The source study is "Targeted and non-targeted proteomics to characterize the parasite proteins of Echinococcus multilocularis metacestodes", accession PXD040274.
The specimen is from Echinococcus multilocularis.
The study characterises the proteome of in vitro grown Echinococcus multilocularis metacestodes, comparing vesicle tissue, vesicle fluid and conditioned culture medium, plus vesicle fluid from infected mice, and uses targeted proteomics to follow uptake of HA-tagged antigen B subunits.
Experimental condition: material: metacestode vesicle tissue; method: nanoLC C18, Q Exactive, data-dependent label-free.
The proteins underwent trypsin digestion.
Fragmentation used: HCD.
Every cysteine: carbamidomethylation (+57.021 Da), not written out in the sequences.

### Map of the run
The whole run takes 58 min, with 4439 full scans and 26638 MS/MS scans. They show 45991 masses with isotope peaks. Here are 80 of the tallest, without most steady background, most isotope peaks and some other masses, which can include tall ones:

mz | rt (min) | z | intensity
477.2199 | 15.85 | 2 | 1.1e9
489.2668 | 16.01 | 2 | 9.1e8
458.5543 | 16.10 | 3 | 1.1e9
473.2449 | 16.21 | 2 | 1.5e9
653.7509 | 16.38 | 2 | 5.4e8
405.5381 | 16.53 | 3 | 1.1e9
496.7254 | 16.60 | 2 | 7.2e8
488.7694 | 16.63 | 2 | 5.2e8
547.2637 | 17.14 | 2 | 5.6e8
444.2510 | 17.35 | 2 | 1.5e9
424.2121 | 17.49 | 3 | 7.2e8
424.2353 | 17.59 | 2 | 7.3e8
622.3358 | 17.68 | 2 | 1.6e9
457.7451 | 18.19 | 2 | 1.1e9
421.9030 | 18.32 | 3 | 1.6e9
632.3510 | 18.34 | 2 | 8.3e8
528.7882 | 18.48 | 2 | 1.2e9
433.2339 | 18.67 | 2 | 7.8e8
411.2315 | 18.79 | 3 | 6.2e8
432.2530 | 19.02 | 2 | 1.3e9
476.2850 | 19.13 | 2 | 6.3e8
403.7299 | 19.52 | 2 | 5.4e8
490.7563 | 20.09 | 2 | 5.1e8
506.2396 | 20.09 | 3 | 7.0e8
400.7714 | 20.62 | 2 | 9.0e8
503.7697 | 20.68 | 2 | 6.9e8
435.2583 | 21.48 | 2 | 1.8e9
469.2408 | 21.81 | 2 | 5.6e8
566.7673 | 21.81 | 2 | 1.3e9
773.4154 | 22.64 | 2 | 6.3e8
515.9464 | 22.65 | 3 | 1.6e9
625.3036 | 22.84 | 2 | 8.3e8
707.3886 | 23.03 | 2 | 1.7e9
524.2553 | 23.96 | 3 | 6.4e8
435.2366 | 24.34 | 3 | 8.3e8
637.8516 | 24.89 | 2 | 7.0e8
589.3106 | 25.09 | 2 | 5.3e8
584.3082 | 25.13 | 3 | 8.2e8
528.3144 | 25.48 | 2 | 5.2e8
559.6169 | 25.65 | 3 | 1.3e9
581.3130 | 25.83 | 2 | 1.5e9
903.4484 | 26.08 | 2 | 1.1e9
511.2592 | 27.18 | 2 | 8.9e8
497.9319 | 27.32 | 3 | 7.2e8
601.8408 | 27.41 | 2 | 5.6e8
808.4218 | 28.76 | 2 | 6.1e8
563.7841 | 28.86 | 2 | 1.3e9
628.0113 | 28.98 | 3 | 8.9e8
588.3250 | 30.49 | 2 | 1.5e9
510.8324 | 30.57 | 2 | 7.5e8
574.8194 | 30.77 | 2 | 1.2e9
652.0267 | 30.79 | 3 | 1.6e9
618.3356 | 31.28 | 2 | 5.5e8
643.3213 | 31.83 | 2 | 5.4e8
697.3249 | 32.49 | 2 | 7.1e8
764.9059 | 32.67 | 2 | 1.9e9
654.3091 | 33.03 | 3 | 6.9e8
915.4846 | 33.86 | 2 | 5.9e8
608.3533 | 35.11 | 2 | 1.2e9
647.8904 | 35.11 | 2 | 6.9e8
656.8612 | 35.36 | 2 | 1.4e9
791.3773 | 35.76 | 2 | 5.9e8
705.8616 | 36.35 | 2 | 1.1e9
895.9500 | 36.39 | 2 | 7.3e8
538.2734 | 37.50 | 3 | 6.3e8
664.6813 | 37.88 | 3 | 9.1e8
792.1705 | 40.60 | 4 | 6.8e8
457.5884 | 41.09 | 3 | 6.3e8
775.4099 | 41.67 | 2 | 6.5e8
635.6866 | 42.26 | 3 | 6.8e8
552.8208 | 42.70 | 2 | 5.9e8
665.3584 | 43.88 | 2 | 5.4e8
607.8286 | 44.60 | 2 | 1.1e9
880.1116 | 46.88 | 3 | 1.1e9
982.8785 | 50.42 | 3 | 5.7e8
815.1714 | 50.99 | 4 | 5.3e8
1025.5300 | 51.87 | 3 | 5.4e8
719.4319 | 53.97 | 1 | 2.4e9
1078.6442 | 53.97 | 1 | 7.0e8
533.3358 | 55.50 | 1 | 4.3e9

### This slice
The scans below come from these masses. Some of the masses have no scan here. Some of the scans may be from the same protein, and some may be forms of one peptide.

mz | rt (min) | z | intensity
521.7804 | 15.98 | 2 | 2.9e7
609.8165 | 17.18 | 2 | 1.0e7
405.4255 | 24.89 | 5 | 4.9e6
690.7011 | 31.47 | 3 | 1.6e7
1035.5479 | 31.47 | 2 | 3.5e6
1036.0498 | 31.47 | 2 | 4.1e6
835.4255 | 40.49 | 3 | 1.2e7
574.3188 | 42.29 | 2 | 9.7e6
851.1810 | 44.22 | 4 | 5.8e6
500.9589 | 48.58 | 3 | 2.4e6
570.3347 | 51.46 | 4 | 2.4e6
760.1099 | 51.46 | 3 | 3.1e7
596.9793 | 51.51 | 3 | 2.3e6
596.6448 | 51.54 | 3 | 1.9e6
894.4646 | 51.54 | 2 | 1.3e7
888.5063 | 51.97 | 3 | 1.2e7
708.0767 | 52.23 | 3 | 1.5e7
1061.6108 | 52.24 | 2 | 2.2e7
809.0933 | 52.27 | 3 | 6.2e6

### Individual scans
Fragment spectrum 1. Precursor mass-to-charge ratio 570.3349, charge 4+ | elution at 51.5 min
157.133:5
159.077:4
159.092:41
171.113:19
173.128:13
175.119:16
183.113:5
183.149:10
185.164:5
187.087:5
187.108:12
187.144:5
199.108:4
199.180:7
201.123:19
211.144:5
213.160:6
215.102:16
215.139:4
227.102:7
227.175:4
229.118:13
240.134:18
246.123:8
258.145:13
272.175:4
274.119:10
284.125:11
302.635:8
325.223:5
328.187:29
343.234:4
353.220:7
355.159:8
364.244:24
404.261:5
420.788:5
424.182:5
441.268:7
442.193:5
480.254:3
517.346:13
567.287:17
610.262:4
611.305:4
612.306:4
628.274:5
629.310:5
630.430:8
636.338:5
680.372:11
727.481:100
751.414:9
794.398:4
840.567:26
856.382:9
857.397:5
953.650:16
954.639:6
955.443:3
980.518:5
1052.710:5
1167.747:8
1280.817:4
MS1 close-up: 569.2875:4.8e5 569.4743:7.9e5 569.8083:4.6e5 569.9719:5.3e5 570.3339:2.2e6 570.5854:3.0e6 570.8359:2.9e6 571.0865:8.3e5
What each peak is: int. AS = 159.08 | imm(W) = 159.09 | b2 = 171.11 | int. SI-CO = 173.13 | y1 = 175.12 | int. SI-H2O = 183.11 | int. IP-CO = 183.15 | int. VI-CO = 185.16 | int. DV-CO = 187.11 | int. IT-CO = 187.14 | int. PE-CO = 199.11 | int. IL-CO = 199.18 | int. SI = 201.12 | int. IP = 211.14 | int. VI = 213.16 | int. DV = 215.10 | int. IT = 215.14 | int. PE = 227.10 | int. IL = 227.18 | b3-H2O = 240.13 | int. SW-CO = 246.12 | b3 = 258.15 | int. SW = 274.12 | int. PEG = 284.13 | int. ITK-H2O = 325.22 | int. ITK = 343.23 | b4-H2O = 353.22 | int. PEGA = 355.16 | y6^2+ = 364.24 | y3 = 404.26 | y7^2+ = 420.79 | int. LDVI = 441.27 | int. PEGAS = 442.19 | y4 = 517.35 | int. PEGASW = 628.27 | y5 = 630.43 | b7-H2O = 636.34 | y6 = 727.48 | b9-H2O = 794.40 | y7 = 840.57 | y8 = 953.65 | y9 = 1052.71 | y10 = 1167.75
Call: VASIPEGASWLDVILPIITKR 99%
Source protein: Ubiquitin carboxyl-terminal hydrolase (EmuJ_000141500, A0A077RCZ1)
Probably mixed in: EVVTEAVEVAISTGFR/3 at m/z 569.64, with b2 = 229.12 | b3 = 328.19 | y4 = 480.25 | y5 = 567.29 | b6 = 629.31 | y6 = 680.37 | y7 = 751.41

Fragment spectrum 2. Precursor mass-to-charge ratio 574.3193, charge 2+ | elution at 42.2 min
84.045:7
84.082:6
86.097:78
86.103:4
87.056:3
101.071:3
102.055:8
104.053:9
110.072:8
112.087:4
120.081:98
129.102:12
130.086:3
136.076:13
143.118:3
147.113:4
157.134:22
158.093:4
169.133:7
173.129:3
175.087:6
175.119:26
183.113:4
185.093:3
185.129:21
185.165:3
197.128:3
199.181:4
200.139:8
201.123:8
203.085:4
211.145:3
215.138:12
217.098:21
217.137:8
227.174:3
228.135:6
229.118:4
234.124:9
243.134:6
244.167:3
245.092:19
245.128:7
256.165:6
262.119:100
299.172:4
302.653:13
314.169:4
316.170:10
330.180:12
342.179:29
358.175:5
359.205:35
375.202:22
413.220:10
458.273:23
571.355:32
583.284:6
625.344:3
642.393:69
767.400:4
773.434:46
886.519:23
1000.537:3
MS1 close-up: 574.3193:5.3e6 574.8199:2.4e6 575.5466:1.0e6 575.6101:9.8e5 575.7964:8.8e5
What each peak is: imm(L/I) = 86.10 | imm(N) = 87.06 | imm(M) = 104.05 | imm(R-NH3) = 112.09 | imm(F) = 120.08 | int. AL-CO = 157.13 | y1-NH3 = 158.09 | int. VP-CO = 169.13 | y1 = 175.12 | int. PS = 185.09 | int. AL = 185.13 | int. VP = 197.13 | int. NL-CO = 200.14 | int. MA = 203.09 | int. NL = 228.14 | a2 = 234.12 | b2-NH3 = 245.09 | b2 = 262.12 | int. LMA = 316.17 | y3-NH3 = 342.18 | b3-NH3 = 358.18 | y3 = 359.21 | b3 = 375.20 | y4 = 458.27 | y5 = 571.36 | y6 = 642.39 | y7 = 773.43 | y8 = 886.52
Call: FNLMALVPSR 99%
Source protein: Ubiquitin carboxyl-terminal hydrolase (EmuJ_000141500, A0A077RCZ1)

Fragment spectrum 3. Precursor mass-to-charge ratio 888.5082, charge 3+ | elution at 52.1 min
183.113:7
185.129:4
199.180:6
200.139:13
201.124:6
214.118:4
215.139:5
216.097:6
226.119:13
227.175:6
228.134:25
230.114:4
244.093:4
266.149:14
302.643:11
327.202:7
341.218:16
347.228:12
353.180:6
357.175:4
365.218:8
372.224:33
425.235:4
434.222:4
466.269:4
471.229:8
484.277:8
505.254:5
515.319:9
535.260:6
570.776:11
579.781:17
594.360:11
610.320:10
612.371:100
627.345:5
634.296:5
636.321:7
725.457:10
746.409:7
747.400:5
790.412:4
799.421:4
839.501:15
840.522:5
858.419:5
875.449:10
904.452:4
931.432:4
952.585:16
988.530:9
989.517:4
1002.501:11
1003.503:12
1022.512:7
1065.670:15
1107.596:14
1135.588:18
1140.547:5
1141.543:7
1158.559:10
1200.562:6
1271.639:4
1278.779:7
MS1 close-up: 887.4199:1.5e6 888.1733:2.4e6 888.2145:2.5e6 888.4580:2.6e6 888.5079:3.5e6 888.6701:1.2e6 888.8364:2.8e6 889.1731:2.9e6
What each peak is: int. AL = 185.13 | int. LI-CO = 199.18 | a2 = 200.14 | y4-NH3^2+ = 201.12 | int. NV = 214.12 | int. IT = 215.14 | int. TN = 216.10 | int. LI = 227.18 | b2 = 228.13 | int. TQ = 230.11 | int. PPA = 266.15 | int. INV = 327.20 | b3 = 341.22 | y3 = 347.23 | int. PPAS = 353.18 | b4-NH3 = 425.24 | int. PPASL = 466.27 | y5 = 515.32 | y6-H2O = 594.36 | b6-NH3 = 610.32 | y6 = 612.37 | b6 = 627.35 | y7 = 725.46 | y8 = 839.50 | b8 = 858.42 | y9 = 952.59 | y10 = 1065.67 | b11-H2O = 1140.55 | b11-NH3 = 1141.54 | b11 = 1158.56 | b12 = 1271.64 | y12 = 1278.78
Call: QVITNACATQALINVLLNLPPASLK isolated at M+1 99%
Source protein: Ubiquitin carboxyl-terminal hydrolase (EmuJ_000141500, A0A077RCZ1)

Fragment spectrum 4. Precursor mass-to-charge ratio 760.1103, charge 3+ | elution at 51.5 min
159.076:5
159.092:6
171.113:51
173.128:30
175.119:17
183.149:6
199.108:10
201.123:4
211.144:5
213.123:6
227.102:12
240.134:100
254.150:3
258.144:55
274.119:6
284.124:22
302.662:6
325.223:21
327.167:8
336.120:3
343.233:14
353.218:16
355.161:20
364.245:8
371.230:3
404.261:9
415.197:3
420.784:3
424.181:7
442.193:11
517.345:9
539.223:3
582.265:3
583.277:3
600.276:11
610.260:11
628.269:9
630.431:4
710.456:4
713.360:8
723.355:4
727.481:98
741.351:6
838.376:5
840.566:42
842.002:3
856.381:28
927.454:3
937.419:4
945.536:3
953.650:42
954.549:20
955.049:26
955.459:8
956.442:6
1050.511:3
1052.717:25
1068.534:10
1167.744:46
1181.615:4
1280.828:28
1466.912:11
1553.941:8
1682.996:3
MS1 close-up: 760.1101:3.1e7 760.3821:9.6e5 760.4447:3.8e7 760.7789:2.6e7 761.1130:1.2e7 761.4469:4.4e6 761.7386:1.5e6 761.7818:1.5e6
The same neutral mass as scan 1, at another charge and at about the same time. Recurring here: scan 1's y5, y6, y6^2+, y7, y7^2+, y8, y9 and y10.
What each peak is: int. AS = 159.08 | imm(W) = 159.09 | b2 = 171.11 | int. SI-CO = 173.13 | y1 = 175.12 | int. IP-CO = 183.15 | int. PE-CO = 199.11 | int. SI = 201.12 | int. IP = 211.14 | int. PE = 227.10 | b3-H2O = 240.13 | b3 = 258.14 | int. SW = 274.12 | int. PEG = 284.12 | a4 = 343.23 | b4-H2O = 353.22 | int. PEGA = 355.16 | y6^2+ = 364.25 | b4 = 371.23 | y3 = 404.26 | int. WLD = 415.20 | y7^2+ = 420.78 | int. PEGAS = 442.19 | y4 = 517.35 | int. PEGASW = 628.27 | y5 = 630.43 | y6-NH3 = 710.46 | y6 = 727.48 | y7 = 840.57 | y17-H2O^2+ = 945.54 | y8 = 953.65 | y17^2+ = 954.55 | y17^2+ 13C = 955.05 | y9 = 1052.72 | y10 = 1167.74 | y11 = 1280.83 | y12 = 1466.91 | y13 = 1553.94
Call: VASIPEGASWLDVILPIITKR 99%
Source protein: Ubiquitin carboxyl-terminal hydrolase (EmuJ_000141500, A0A077RCZ1)

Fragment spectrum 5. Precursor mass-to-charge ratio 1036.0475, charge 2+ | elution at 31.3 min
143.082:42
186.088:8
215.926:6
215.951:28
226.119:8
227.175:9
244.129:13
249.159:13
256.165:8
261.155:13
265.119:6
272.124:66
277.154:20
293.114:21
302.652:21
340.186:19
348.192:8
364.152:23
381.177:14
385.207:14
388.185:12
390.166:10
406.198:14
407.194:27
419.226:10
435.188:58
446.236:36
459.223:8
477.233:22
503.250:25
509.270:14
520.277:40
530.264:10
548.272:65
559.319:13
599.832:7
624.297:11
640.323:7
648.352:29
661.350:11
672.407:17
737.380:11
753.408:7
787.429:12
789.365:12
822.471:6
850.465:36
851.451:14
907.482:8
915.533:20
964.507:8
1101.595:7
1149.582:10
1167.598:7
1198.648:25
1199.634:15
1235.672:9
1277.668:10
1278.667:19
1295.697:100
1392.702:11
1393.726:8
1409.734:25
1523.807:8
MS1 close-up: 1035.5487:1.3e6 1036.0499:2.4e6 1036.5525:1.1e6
What each peak is: b2 = 143.08 | int. GQ = 186.09 | int. LI = 227.18 | a3 = 244.13 | int. YL-CO = 249.16 | y2 = 261.16 | int. EY-CO = 265.12 | b3 = 272.12 | int. YL = 277.15 | int. EY = 293.11 | int. AEY = 364.15 | int. PPAD = 381.18 | int. EYL-H2O = 388.19 | int. EYL = 406.20 | a4 = 407.19 | b4 = 435.19 | y4 = 446.24 | int. AEYL = 477.23 | int. PPADK = 509.27 | a5 = 520.28 | b5-H2O = 530.26 | b5 = 548.27 | y5 = 559.32 | y11^2+ = 599.83 | int. PPADKD = 624.30 | y12^2+ = 648.35 | b6 = 661.35 | y6 = 672.41 | y14-NH3^2+ = 753.41 | y7 = 787.43 | y8 = 915.53 | y17^2+ = 964.51 | y10 = 1101.60 | y11 = 1198.65 | y12-H2O = 1277.67 | y12-NH3 = 1278.67 | y12 = 1295.70 | y13-NH3 = 1392.70 | y13 = 1409.73
Call: AAEYLINPPADKDLIGQNK isolated at M+1 99%
Source protein: Ubiquitin carboxyl-terminal hydrolase (EmuJ_000141500, A0A077RCZ1)

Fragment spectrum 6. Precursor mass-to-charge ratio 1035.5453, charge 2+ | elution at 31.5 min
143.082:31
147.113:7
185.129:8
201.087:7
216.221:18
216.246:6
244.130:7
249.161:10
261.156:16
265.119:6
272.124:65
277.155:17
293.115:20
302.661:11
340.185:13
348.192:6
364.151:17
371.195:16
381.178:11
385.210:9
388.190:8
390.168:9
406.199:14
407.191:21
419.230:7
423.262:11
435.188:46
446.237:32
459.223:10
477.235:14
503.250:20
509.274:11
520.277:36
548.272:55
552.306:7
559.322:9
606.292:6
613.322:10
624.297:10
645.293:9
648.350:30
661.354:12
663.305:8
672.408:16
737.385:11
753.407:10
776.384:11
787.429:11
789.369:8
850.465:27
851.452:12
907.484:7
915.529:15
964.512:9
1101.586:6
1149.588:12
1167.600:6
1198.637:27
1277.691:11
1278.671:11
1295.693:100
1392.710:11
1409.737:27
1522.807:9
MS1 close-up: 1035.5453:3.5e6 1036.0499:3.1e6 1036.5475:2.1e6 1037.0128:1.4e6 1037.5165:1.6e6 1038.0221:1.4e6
What each peak is: b2 = 143.08 | y1 = 147.11 | int. AE = 201.09 | a3 = 244.13 | int. YL-CO = 249.16 | y2 = 261.16 | int. EY-CO = 265.12 | b3 = 272.12 | int. YL = 277.16 | int. EY = 293.12 | int. AEY = 364.15 | int. PPAD = 381.18 | int. EYL-H2O = 388.19 | int. EYL = 406.20 | a4 = 407.19 | b4 = 435.19 | y4 = 446.24 | int. AEYL = 477.24 | int. PPADK = 509.27 | a5 = 520.28 | b5 = 548.27 | y5 = 559.32 | int. PPADKD = 624.30 | y12^2+ = 648.35 | b6 = 661.35 | y6 = 672.41 | y14-NH3^2+ = 753.41 | y7 = 787.43 | y8 = 915.53 | y17^2+ = 964.51 | y10 = 1101.59 | y11 = 1198.64 | y12-H2O = 1277.69 | y12-NH3 = 1278.67 | y12 = 1295.69 | y13-NH3 = 1392.71 | y13 = 1409.74 | y14 = 1522.81
Call: AAEYLINPPADKDLIGQNK 99%
Source protein: Ubiquitin carboxyl-terminal hydrolase (EmuJ_000141500, A0A077RCZ1)

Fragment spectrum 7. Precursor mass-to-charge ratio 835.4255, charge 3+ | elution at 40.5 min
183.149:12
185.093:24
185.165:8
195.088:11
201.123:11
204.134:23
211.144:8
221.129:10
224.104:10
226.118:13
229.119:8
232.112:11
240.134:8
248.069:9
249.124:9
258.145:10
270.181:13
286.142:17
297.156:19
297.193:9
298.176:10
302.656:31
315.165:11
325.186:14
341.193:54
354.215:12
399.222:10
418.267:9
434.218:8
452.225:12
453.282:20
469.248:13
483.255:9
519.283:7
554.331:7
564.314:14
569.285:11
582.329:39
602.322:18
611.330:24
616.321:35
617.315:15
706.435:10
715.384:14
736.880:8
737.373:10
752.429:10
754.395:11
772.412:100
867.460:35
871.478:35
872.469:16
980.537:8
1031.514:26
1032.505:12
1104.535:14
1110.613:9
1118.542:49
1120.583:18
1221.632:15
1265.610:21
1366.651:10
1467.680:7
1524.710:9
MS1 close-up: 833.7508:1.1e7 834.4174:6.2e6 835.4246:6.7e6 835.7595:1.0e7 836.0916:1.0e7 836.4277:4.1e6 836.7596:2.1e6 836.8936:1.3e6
What each peak is: int. HG = 195.09 | int. ID-CO = 201.12 | y2 = 204.13 | int. TF-CO = 221.13 | int. GPA = 226.12 | int. ID = 229.12 | b2-H2O = 240.13 | int. SC = 248.07 | int. TF = 249.12 | b2 = 258.15 | int. VGI = 270.18 | b3-H2O = 297.16 | b3 = 315.17 | int. GPAV = 325.19 | y3 = 341.19 | int. KGPA = 354.22 | int. GIDL = 399.22 | y4-NH3 = 452.23 | y4 = 469.25 | b5 = 483.26 | b11^2+ = 519.28 | a6 = 554.33 | b6-H2O = 564.31 | b6 = 582.33 | b13-H2O^2+ = 611.33 | y5 = 616.32 | y6 = 715.38 | b15^2+ = 737.37 | b8 = 752.43 | y7 = 772.41 | b9 = 867.46 | y8 = 871.48 | b10 = 980.54 | y9 = 1031.51 | y10 = 1118.54 | b12-H2O = 1120.58 | b13-H2O = 1221.63 | y11 = 1265.61 | y12 = 1366.65 | y13 = 1467.68 | y14 = 1524.71
Call: (ac)-SKGPAVGIDLGTTFSCVGVFQHGK 99%
Source protein: Heat shock 70 kDa protein 4 (EmuJ_001085400, A0A068YEZ5)

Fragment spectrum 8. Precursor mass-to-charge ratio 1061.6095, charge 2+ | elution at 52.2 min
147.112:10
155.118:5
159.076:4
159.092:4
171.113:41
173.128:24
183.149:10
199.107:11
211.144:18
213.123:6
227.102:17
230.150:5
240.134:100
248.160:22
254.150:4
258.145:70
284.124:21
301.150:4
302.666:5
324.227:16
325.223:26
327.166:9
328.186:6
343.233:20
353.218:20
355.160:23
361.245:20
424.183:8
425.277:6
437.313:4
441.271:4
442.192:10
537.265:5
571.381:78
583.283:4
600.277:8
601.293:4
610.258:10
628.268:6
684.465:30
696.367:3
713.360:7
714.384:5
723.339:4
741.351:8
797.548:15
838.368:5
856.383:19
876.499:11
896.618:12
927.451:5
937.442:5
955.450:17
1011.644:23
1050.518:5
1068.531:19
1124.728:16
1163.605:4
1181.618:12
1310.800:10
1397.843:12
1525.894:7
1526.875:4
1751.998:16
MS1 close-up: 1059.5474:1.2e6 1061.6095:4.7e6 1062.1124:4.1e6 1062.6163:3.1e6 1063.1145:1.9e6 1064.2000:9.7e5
Relative to scan 4, the neutral mass is about 156.10 Da lighter. Shared peaks include scan 4's b2 and b3. Shifted by that mass: that scan's y3 to 248.16 (y2 here), y4 to 361.25 (y3 here), y6 to 571.38 (y5 here), y7 to 684.47 (y6 here), y8 to 797.55 (y7 here).
What each peak is: y1 = 147.11 | int. AS = 159.08 | imm(W) = 159.09 | b2 = 171.11 | int. IP-CO = 183.15 | int. PE-CO = 199.11 | int. IP = 211.14 | int. PE = 227.10 | a3 = 230.15 | b3-H2O = 240.13 | y2 = 248.16 | b3 = 258.15 | int. PEG = 284.12 | int. ILP = 324.23 | int. LDV = 328.19 | y3-H2O = 343.23 | b4-H2O = 353.22 | int. PEGA = 355.16 | y3 = 361.25 | int. PIIT = 425.28 | int. ILPI = 437.31 | int. LDVI = 441.27 | int. PEGAS = 442.19 | y5 = 571.38 | int. PEGASW = 628.27 | y6 = 684.47 | y7 = 797.55 | y16^2+ = 876.50 | y8 = 896.62 | y9 = 1011.64 | y10 = 1124.73 | y11 = 1310.80 | y12 = 1397.84 | y14 = 1525.89 | y16 = 1752.00
Call: VASIPEGASWLDVILPIITK 99%
Source protein: Ubiquitin carboxyl-terminal hydrolase (EmuJ_000141500, A0A077RCZ1)

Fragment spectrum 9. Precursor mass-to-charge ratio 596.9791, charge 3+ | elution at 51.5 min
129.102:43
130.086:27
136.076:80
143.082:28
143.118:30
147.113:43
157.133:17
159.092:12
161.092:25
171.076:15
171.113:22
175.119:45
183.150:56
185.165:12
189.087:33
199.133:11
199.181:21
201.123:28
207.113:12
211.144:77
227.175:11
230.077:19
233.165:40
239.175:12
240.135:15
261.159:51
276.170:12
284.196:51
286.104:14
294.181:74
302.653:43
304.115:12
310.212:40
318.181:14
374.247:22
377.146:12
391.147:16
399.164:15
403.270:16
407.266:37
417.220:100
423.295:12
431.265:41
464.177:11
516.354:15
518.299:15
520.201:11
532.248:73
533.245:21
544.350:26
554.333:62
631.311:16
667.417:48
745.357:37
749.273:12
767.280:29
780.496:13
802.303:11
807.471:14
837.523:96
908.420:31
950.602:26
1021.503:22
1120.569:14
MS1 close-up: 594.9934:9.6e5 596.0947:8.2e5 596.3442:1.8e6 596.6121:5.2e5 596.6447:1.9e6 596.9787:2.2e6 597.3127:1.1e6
What each peak is: y1-H2O = 129.10 | y1-NH3 = 130.09 | y1 = 147.11 | a2 = 161.09 | b2-H2O = 171.08 | b2 = 189.09 | y2-H2O = 276.17 | int. LGL = 284.20 | b3-H2O = 286.10 | y2 = 294.18 | b3 = 304.12 | int. LIF = 374.25 | int. FND = 377.15 | b4 = 391.15 | y3 = 407.27 | int. GLIF = 431.27 | int. DSFN = 464.18 | b5-H2O = 520.20 | y4 = 554.33 | y5 = 667.42 | b7-H2O = 749.27 | b7 = 767.28 | y6 = 780.50 | y7 = 837.52 | y8 = 950.60
Call: STDSFNDALGLIFLFK isolated at M+1 99%
Source protein: Ubiquitin carboxyl-terminal hydrolase (EmuJ_000141500, A0A077RCZ1)

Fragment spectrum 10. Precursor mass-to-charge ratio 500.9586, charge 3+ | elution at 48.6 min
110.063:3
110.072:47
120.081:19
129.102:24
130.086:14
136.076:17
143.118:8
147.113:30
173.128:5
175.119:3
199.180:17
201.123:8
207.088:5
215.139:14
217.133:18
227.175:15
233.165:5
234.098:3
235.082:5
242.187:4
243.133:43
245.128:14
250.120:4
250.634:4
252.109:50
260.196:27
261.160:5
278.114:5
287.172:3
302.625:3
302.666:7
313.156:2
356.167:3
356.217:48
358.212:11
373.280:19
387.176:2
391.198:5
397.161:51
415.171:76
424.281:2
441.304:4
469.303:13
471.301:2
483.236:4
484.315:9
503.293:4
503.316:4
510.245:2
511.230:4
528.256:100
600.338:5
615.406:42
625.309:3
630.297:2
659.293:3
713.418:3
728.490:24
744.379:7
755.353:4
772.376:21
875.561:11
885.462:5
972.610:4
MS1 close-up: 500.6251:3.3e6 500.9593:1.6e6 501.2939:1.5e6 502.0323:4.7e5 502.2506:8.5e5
What each peak is: imm(H) = 110.07 | imm(F) = 120.08 | y1-H2O = 129.10 | y1-NH3 = 130.09 | imm(Y) = 136.08 | y1 = 147.11 | int. II-CO = 199.18 | int. IE-CO = 215.14 | int. PF-CO = 217.13 | int. II = 227.18 | int. FI-CO = 233.17 | b2-H2O = 234.10 | b2-NH3 = 235.08 | y2-H2O = 242.19 | int. IE = 243.13 | int. PF = 245.13 | int. NY-CO = 250.12 | b2 = 252.11 | y2 = 260.20 | int. FI = 261.16 | int. NY = 278.11 | b5^2+ = 313.16 | int. IIE = 356.22 | int. LPF = 358.21 | y3 = 373.28 | a3 = 387.18 | int. NYL = 391.20 | b3-H2O = 397.16 | b3 = 415.17 | int. IIEL = 469.30 | y4-H2O = 484.32 | b4-H2O = 510.25 | b4-NH3 = 511.23 | b4 = 528.26 | int. PFIIE = 600.34 | y5 = 615.41 | b5 = 625.31 | int. PFIIEL = 713.42 | y6 = 728.49 | a6 = 744.38 | b6-NH3 = 755.35 | b6 = 772.38 | y7 = 875.56 | b7 = 885.46 | y8 = 972.61
Call: HNYLPFIIELLK isolated at M+1 99%
Source protein: Ubiquitin carboxyl-terminal hydrolase (EmuJ_000141500, A0A077RCZ1)

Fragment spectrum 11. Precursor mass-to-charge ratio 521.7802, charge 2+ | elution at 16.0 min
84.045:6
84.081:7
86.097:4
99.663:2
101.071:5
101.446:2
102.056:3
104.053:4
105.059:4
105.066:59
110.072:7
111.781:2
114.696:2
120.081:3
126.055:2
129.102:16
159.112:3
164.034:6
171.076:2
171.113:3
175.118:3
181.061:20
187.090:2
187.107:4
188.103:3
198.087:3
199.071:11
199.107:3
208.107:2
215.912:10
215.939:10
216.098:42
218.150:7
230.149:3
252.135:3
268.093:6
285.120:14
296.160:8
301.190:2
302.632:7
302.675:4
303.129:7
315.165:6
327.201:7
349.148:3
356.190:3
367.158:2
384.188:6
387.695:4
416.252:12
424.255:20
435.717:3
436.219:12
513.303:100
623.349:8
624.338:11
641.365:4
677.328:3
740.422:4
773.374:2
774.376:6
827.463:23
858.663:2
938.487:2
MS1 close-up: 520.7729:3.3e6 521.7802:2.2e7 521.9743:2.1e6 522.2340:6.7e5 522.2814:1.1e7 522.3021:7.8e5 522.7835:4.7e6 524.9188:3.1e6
What each peak is: imm(Q-NH3) = 84.05 | imm(K-NH3) = 84.08 | imm(Q) = 101.07 | int. SV-CO = 159.11 | int. PT-CO = 171.11 | int. SV = 187.11 | a2 = 188.10 | b2-H2O = 198.09 | b2-NH3 = 199.07 | int. PT = 199.11 | b2 = 216.10 | y2 = 218.15 | int. TK = 230.15 | b3-H2O = 285.12 | int. PPT = 296.16 | y3-H2O = 301.19 | b3 = 303.13 | int. QSV = 315.17 | int. PTK = 327.20 | b4-H2O = 384.19 | y4 = 416.25 | int. PPTK = 424.26 | y5 = 513.30 | y6-H2O = 623.35 | y6-NH3 = 624.34 | y6 = 641.37 | y7 = 740.42 | y8 = 827.46 | y9-NH3 = 938.49
Call: SQSVQPPTKA 99%
Source protein: Ubiquitin carboxyl-terminal hydrolase (EmuJ_000141500, A0A077RCZ1)

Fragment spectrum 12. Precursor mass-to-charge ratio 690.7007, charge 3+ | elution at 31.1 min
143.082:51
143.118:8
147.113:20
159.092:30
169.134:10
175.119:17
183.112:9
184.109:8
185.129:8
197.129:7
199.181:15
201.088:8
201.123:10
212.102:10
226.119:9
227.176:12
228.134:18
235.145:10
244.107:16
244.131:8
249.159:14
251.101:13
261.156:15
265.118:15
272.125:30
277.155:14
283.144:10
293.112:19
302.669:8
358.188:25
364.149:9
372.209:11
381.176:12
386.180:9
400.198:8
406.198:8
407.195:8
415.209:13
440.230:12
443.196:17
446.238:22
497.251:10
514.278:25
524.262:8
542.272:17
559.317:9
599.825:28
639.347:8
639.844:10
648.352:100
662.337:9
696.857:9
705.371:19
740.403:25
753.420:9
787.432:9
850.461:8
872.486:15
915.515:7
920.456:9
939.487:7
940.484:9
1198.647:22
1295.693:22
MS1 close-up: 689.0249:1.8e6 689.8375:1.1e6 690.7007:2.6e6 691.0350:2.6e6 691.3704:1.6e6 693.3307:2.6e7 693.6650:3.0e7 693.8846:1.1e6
The same neutral mass as scan 6, in a different charge state and at about the same time. Recurring here: scan 6's y1, y2, y4, y5, y7, y11, y12 and y12^2+.
What each peak is: b2 = 143.08 | y1 = 147.11 | a3 = 244.13 | y2 = 261.16 | b3 = 272.13 | int. AEY = 364.15 | int. PPAD = 381.18 | int. EYL = 406.20 | y4 = 446.24 | y5 = 559.32 | y11^2+ = 599.83 | y12-H2O^2+ = 639.35 | y12-NH3^2+ = 639.84 | y12^2+ = 648.35 | y13-NH3^2+ = 696.86 | y13^2+ = 705.37 | y7 = 787.43 | y11 = 1198.65 | y12 = 1295.69
Call: AAEYLINPPADKDLIGQNK 99%
Source protein: Ubiquitin carboxyl-terminal hydrolase (EmuJ_000141500, A0A077RCZ1)

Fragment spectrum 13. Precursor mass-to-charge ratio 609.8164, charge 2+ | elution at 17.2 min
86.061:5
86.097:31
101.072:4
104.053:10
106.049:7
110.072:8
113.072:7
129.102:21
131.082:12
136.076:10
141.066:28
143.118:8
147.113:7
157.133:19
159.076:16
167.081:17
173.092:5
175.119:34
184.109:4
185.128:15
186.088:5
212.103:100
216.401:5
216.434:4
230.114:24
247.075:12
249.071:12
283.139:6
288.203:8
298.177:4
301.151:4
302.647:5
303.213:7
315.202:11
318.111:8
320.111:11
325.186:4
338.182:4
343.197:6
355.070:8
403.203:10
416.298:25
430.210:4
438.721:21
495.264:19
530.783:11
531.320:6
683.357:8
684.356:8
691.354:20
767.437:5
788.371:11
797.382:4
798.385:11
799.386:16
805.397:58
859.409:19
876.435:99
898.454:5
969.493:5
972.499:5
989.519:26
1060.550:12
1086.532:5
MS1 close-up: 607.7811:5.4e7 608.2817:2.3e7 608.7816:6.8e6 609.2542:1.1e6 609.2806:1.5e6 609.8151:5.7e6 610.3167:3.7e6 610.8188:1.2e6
What each peak is: imm(L/I) = 86.10 | a2 = 131.08 | b2-H2O = 141.07 | int. AL-CO = 157.13 | b2 = 159.08 | int. TA = 173.09 | y1 = 175.12 | int. AL = 185.13 | int. AN = 186.09 | b3-H2O = 212.10 | b3 = 230.11 | y2 = 288.20 | a4 = 315.20 | b4-H2O = 325.19 | b4 = 343.20 | y6^2+ = 403.20 | y3 = 416.30 | y7-NH3^2+ = 430.21 | y7^2+ = 438.72 | y8^2+ = 495.26 | y9^2+ = 530.78 | y4 = 531.32 | y5 = 691.35 | y6-NH3 = 788.37 | y6 = 805.40 | y7-NH3 = 859.41 | y7 = 876.44 | y8-NH3 = 972.50 | y8 = 989.52 | y9 = 1060.55
Call: GTALANCDKLR 99%
Source protein: Ubiquitin carboxyl-terminal hydrolase (EmuJ_000141500, A0A077RCZ1)

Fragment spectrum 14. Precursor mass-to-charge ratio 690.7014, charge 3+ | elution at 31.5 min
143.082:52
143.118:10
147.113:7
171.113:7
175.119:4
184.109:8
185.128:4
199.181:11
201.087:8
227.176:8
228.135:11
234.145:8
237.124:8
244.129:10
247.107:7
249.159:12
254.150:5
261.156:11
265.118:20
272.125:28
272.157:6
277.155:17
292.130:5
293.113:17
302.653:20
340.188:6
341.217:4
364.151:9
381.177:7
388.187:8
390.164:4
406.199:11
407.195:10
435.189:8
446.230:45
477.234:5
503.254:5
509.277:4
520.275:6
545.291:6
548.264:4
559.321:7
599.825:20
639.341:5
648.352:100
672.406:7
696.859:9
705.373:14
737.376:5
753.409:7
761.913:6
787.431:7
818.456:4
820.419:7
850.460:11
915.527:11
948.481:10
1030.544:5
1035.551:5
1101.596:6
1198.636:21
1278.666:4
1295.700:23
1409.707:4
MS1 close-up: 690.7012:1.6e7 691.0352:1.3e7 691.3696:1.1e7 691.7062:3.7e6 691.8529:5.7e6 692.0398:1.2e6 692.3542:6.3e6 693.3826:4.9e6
The same precursor as scan 12 and at about the same time. The peaks in common include that scan's y4, y5, y7, y11, y11^2+, y12, y12^2+ and y13^2+.
What each peak is: b2 = 143.08 | int. IG-CO = 143.12 | y1 = 147.11 | int. IG = 171.11 | int. LI-CO = 199.18 | int. AE = 201.09 | int. LI = 227.18 | int. IN = 228.14 | a3 = 244.13 | int. YL-CO = 249.16 | y2 = 261.16 | int. EY-CO = 265.12 | b3 = 272.13 | int. YL = 277.16 | int. EY = 293.11 | int. LIN = 341.22 | int. AEY = 364.15 | int. PPAD = 381.18 | int. EYL-H2O = 388.19 | int. EYL = 406.20 | a4 = 407.20 | b4 = 435.19 | y4 = 446.23 | int. AEYL = 477.23 | y5 = 559.32 | y11^2+ = 599.83 | y12-H2O^2+ = 639.34 | y12^2+ = 648.35 | y6 = 672.41 | y13-NH3^2+ = 696.86 | y13^2+ = 705.37 | y14-NH3^2+ = 753.41 | y14^2+ = 761.91 | y7 = 787.43 | y15^2+ = 818.46 | y8 = 915.53 | y9 = 1030.54 | precursor^2+ = 1035.55 | y10 = 1101.60 | y11 = 1198.64 | y12-NH3 = 1278.67 | y12 = 1295.70
Call: AAEYLINPPADKDLIGQNK 99%
Source protein: Ubiquitin carboxyl-terminal hydrolase (EmuJ_000141500, A0A077RCZ1)

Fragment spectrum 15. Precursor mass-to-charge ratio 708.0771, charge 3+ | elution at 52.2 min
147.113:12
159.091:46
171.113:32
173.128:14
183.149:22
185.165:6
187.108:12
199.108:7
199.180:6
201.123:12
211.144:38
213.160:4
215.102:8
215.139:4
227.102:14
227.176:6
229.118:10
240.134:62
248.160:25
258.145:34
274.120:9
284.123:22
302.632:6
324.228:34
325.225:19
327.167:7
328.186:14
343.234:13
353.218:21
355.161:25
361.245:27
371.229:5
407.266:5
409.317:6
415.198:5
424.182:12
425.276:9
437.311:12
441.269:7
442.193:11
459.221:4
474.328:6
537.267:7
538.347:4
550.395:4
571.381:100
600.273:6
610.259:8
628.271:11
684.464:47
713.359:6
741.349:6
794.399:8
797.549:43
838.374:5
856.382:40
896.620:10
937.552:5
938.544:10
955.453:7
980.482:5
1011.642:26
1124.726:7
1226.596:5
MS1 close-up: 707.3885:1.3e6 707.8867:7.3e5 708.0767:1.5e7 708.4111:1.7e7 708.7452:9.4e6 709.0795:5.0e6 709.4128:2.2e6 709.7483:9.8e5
The same neutral mass as scan 8, at another charge and at about the same time. Recurring here: that scan's y2, y3, y5, y6, y7, y8, y9 and y10.
What each peak is: y1 = 147.11 | imm(W) = 159.09 | b2 = 171.11 | int. SI-CO = 173.13 | int. IP-CO = 183.15 | int. VI-CO = 185.17 | int. DV-CO = 187.11 | int. PE-CO = 199.11 | int. IL-CO = 199.18 | int. SI = 201.12 | int. IP = 211.14 | int. VI = 213.16 | int. DV = 215.10 | int. IT = 215.14 | int. PE = 227.10 | int. IL = 227.18 | int. LD = 229.12 | b3-H2O = 240.13 | y2 = 248.16 | b3 = 258.15 | int. SW = 274.12 | int. PEG = 284.12 | int. ILP = 324.23 | int. LDV = 328.19 | y3-H2O = 343.23 | b4-H2O = 353.22 | int. PEGA = 355.16 | y3 = 361.25 | b4 = 371.23 | int. WLD = 415.20 | int. PIIT = 425.28 | int. ILPI = 437.31 | int. LDVI = 441.27 | int. PEGAS = 442.19 | y4 = 474.33 | y5 = 571.38 | int. PEGASW = 628.27 | y6 = 684.46 | b9-H2O = 794.40 | y7 = 797.55 | y8 = 896.62 | b10-H2O = 980.48 | y9 = 1011.64 | y10 = 1124.73 | b12 = 1226.60
Call: VASIPEGASWLDVILPIITK 99%
Source protein: Ubiquitin carboxyl-terminal hydrolase (EmuJ_000141500, A0A077RCZ1)

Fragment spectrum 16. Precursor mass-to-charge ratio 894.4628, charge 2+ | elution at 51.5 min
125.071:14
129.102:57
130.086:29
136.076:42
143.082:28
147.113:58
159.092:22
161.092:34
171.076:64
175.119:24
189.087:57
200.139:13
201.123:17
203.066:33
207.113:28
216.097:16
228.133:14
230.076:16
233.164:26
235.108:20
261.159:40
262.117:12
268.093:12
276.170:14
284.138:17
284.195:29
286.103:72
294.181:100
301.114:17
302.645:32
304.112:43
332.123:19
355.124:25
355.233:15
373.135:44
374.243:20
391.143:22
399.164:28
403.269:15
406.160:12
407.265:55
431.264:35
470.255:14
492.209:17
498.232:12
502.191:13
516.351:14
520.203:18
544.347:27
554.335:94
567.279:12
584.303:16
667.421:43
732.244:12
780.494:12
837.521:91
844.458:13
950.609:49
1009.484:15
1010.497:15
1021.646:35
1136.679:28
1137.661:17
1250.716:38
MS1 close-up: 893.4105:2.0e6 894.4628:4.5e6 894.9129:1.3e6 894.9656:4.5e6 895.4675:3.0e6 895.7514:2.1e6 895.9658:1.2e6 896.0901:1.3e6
What each peak is: y1-H2O = 129.10 | y1-NH3 = 130.09 | y1 = 147.11 | a2 = 161.09 | b2-H2O = 171.08 | b2 = 189.09 | int. DS = 203.07 | int. SF-CO = 207.11 | int. ND = 230.08 | int. IF-CO = 233.16 | int. SF = 235.11 | int. IF = 261.16 | int. FN = 262.12 | y2-H2O = 276.17 | int. LGL = 284.20 | b3-H2O = 286.10 | y2 = 294.18 | int. NDA = 301.11 | b3 = 304.11 | int. ALGL = 355.23 | b4-H2O = 373.14 | int. LIF = 374.24 | b4 = 391.14 | y3 = 407.27 | int. GLIF = 431.26 | b5-H2O = 520.20 | y4 = 554.34 | y5 = 667.42 | y6 = 780.49 | y7 = 837.52 | y8 = 950.61 | y9 = 1021.65 | y10 = 1136.68 | y11 = 1250.72
Call: STDSFNDALGLIFLFK 99%
Source protein: Ubiquitin carboxyl-terminal hydrolase (EmuJ_000141500, A0A077RCZ1)

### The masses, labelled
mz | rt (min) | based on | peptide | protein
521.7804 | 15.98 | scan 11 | SQSVQPPTKA | Ubiquitin carboxyl-terminal hydrolase (A0A077RCZ1)
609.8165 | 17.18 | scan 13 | GTALANCDKLR | Ubiquitin carboxyl-terminal hydrolase (A0A077RCZ1)
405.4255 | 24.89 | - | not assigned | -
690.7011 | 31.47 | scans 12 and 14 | AAEYLINPPADKDLIGQNK | Ubiquitin carboxyl-terminal hydrolase (A0A077RCZ1)
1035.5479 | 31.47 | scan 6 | AAEYLINPPADKDLIGQNK | Ubiquitin carboxyl-terminal hydrolase (A0A077RCZ1)
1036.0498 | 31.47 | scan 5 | AAEYLINPPADKDLIGQNK isolated at M+1 | Ubiquitin carboxyl-terminal hydrolase (A0A077RCZ1)
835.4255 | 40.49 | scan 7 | (ac)-SKGPAVGIDLGTTFSCVGVFQHGK | Heat shock 70 kDa protein 4 (A0A068YEZ5)
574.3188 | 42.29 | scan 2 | FNLMALVPSR | Ubiquitin carboxyl-terminal hydrolase (A0A077RCZ1)
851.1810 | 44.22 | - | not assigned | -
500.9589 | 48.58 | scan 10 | HNYLPFIIELLK isolated at M+1 | Ubiquitin carboxyl-terminal hydrolase (A0A077RCZ1)
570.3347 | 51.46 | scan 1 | VASIPEGASWLDVILPIITKR | Ubiquitin carboxyl-terminal hydrolase (A0A077RCZ1)
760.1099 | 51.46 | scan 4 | VASIPEGASWLDVILPIITKR | Ubiquitin carboxyl-terminal hydrolase (A0A077RCZ1)
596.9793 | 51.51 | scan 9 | STDSFNDALGLIFLFK isolated at M+1 | Ubiquitin carboxyl-terminal hydrolase (A0A077RCZ1)
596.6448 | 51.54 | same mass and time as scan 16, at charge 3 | STDSFNDALGLIFLFK | Ubiquitin carboxyl-terminal hydrolase (A0A077RCZ1)
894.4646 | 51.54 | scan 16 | STDSFNDALGLIFLFK | Ubiquitin carboxyl-terminal hydrolase (A0A077RCZ1)
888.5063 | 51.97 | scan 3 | QVITNACATQALINVLLNLPPASLK isolated at M+1 | Ubiquitin carboxyl-terminal hydrolase (A0A077RCZ1)
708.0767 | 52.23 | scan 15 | VASIPEGASWLDVILPIITK | Ubiquitin carboxyl-terminal hydrolase (A0A077RCZ1)
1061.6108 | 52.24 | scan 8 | VASIPEGASWLDVILPIITK | Ubiquitin carboxyl-terminal hydrolase (A0A077RCZ1)
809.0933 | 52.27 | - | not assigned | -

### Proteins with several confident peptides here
- Scans 1, 2, 3, 4, 5, 6, 8, 9, 10, 11, 12, 13, 14, 15 and 16: 9 peptides of Ubiquitin carboxyl-terminal hydrolase (EmuJ_000141500, A0A077RCZ1). These scans cover residues 39-54, 79-103, 124-134, 185-205, 214-223, 231-249, 271-282 and 301-310 of its 310 residues.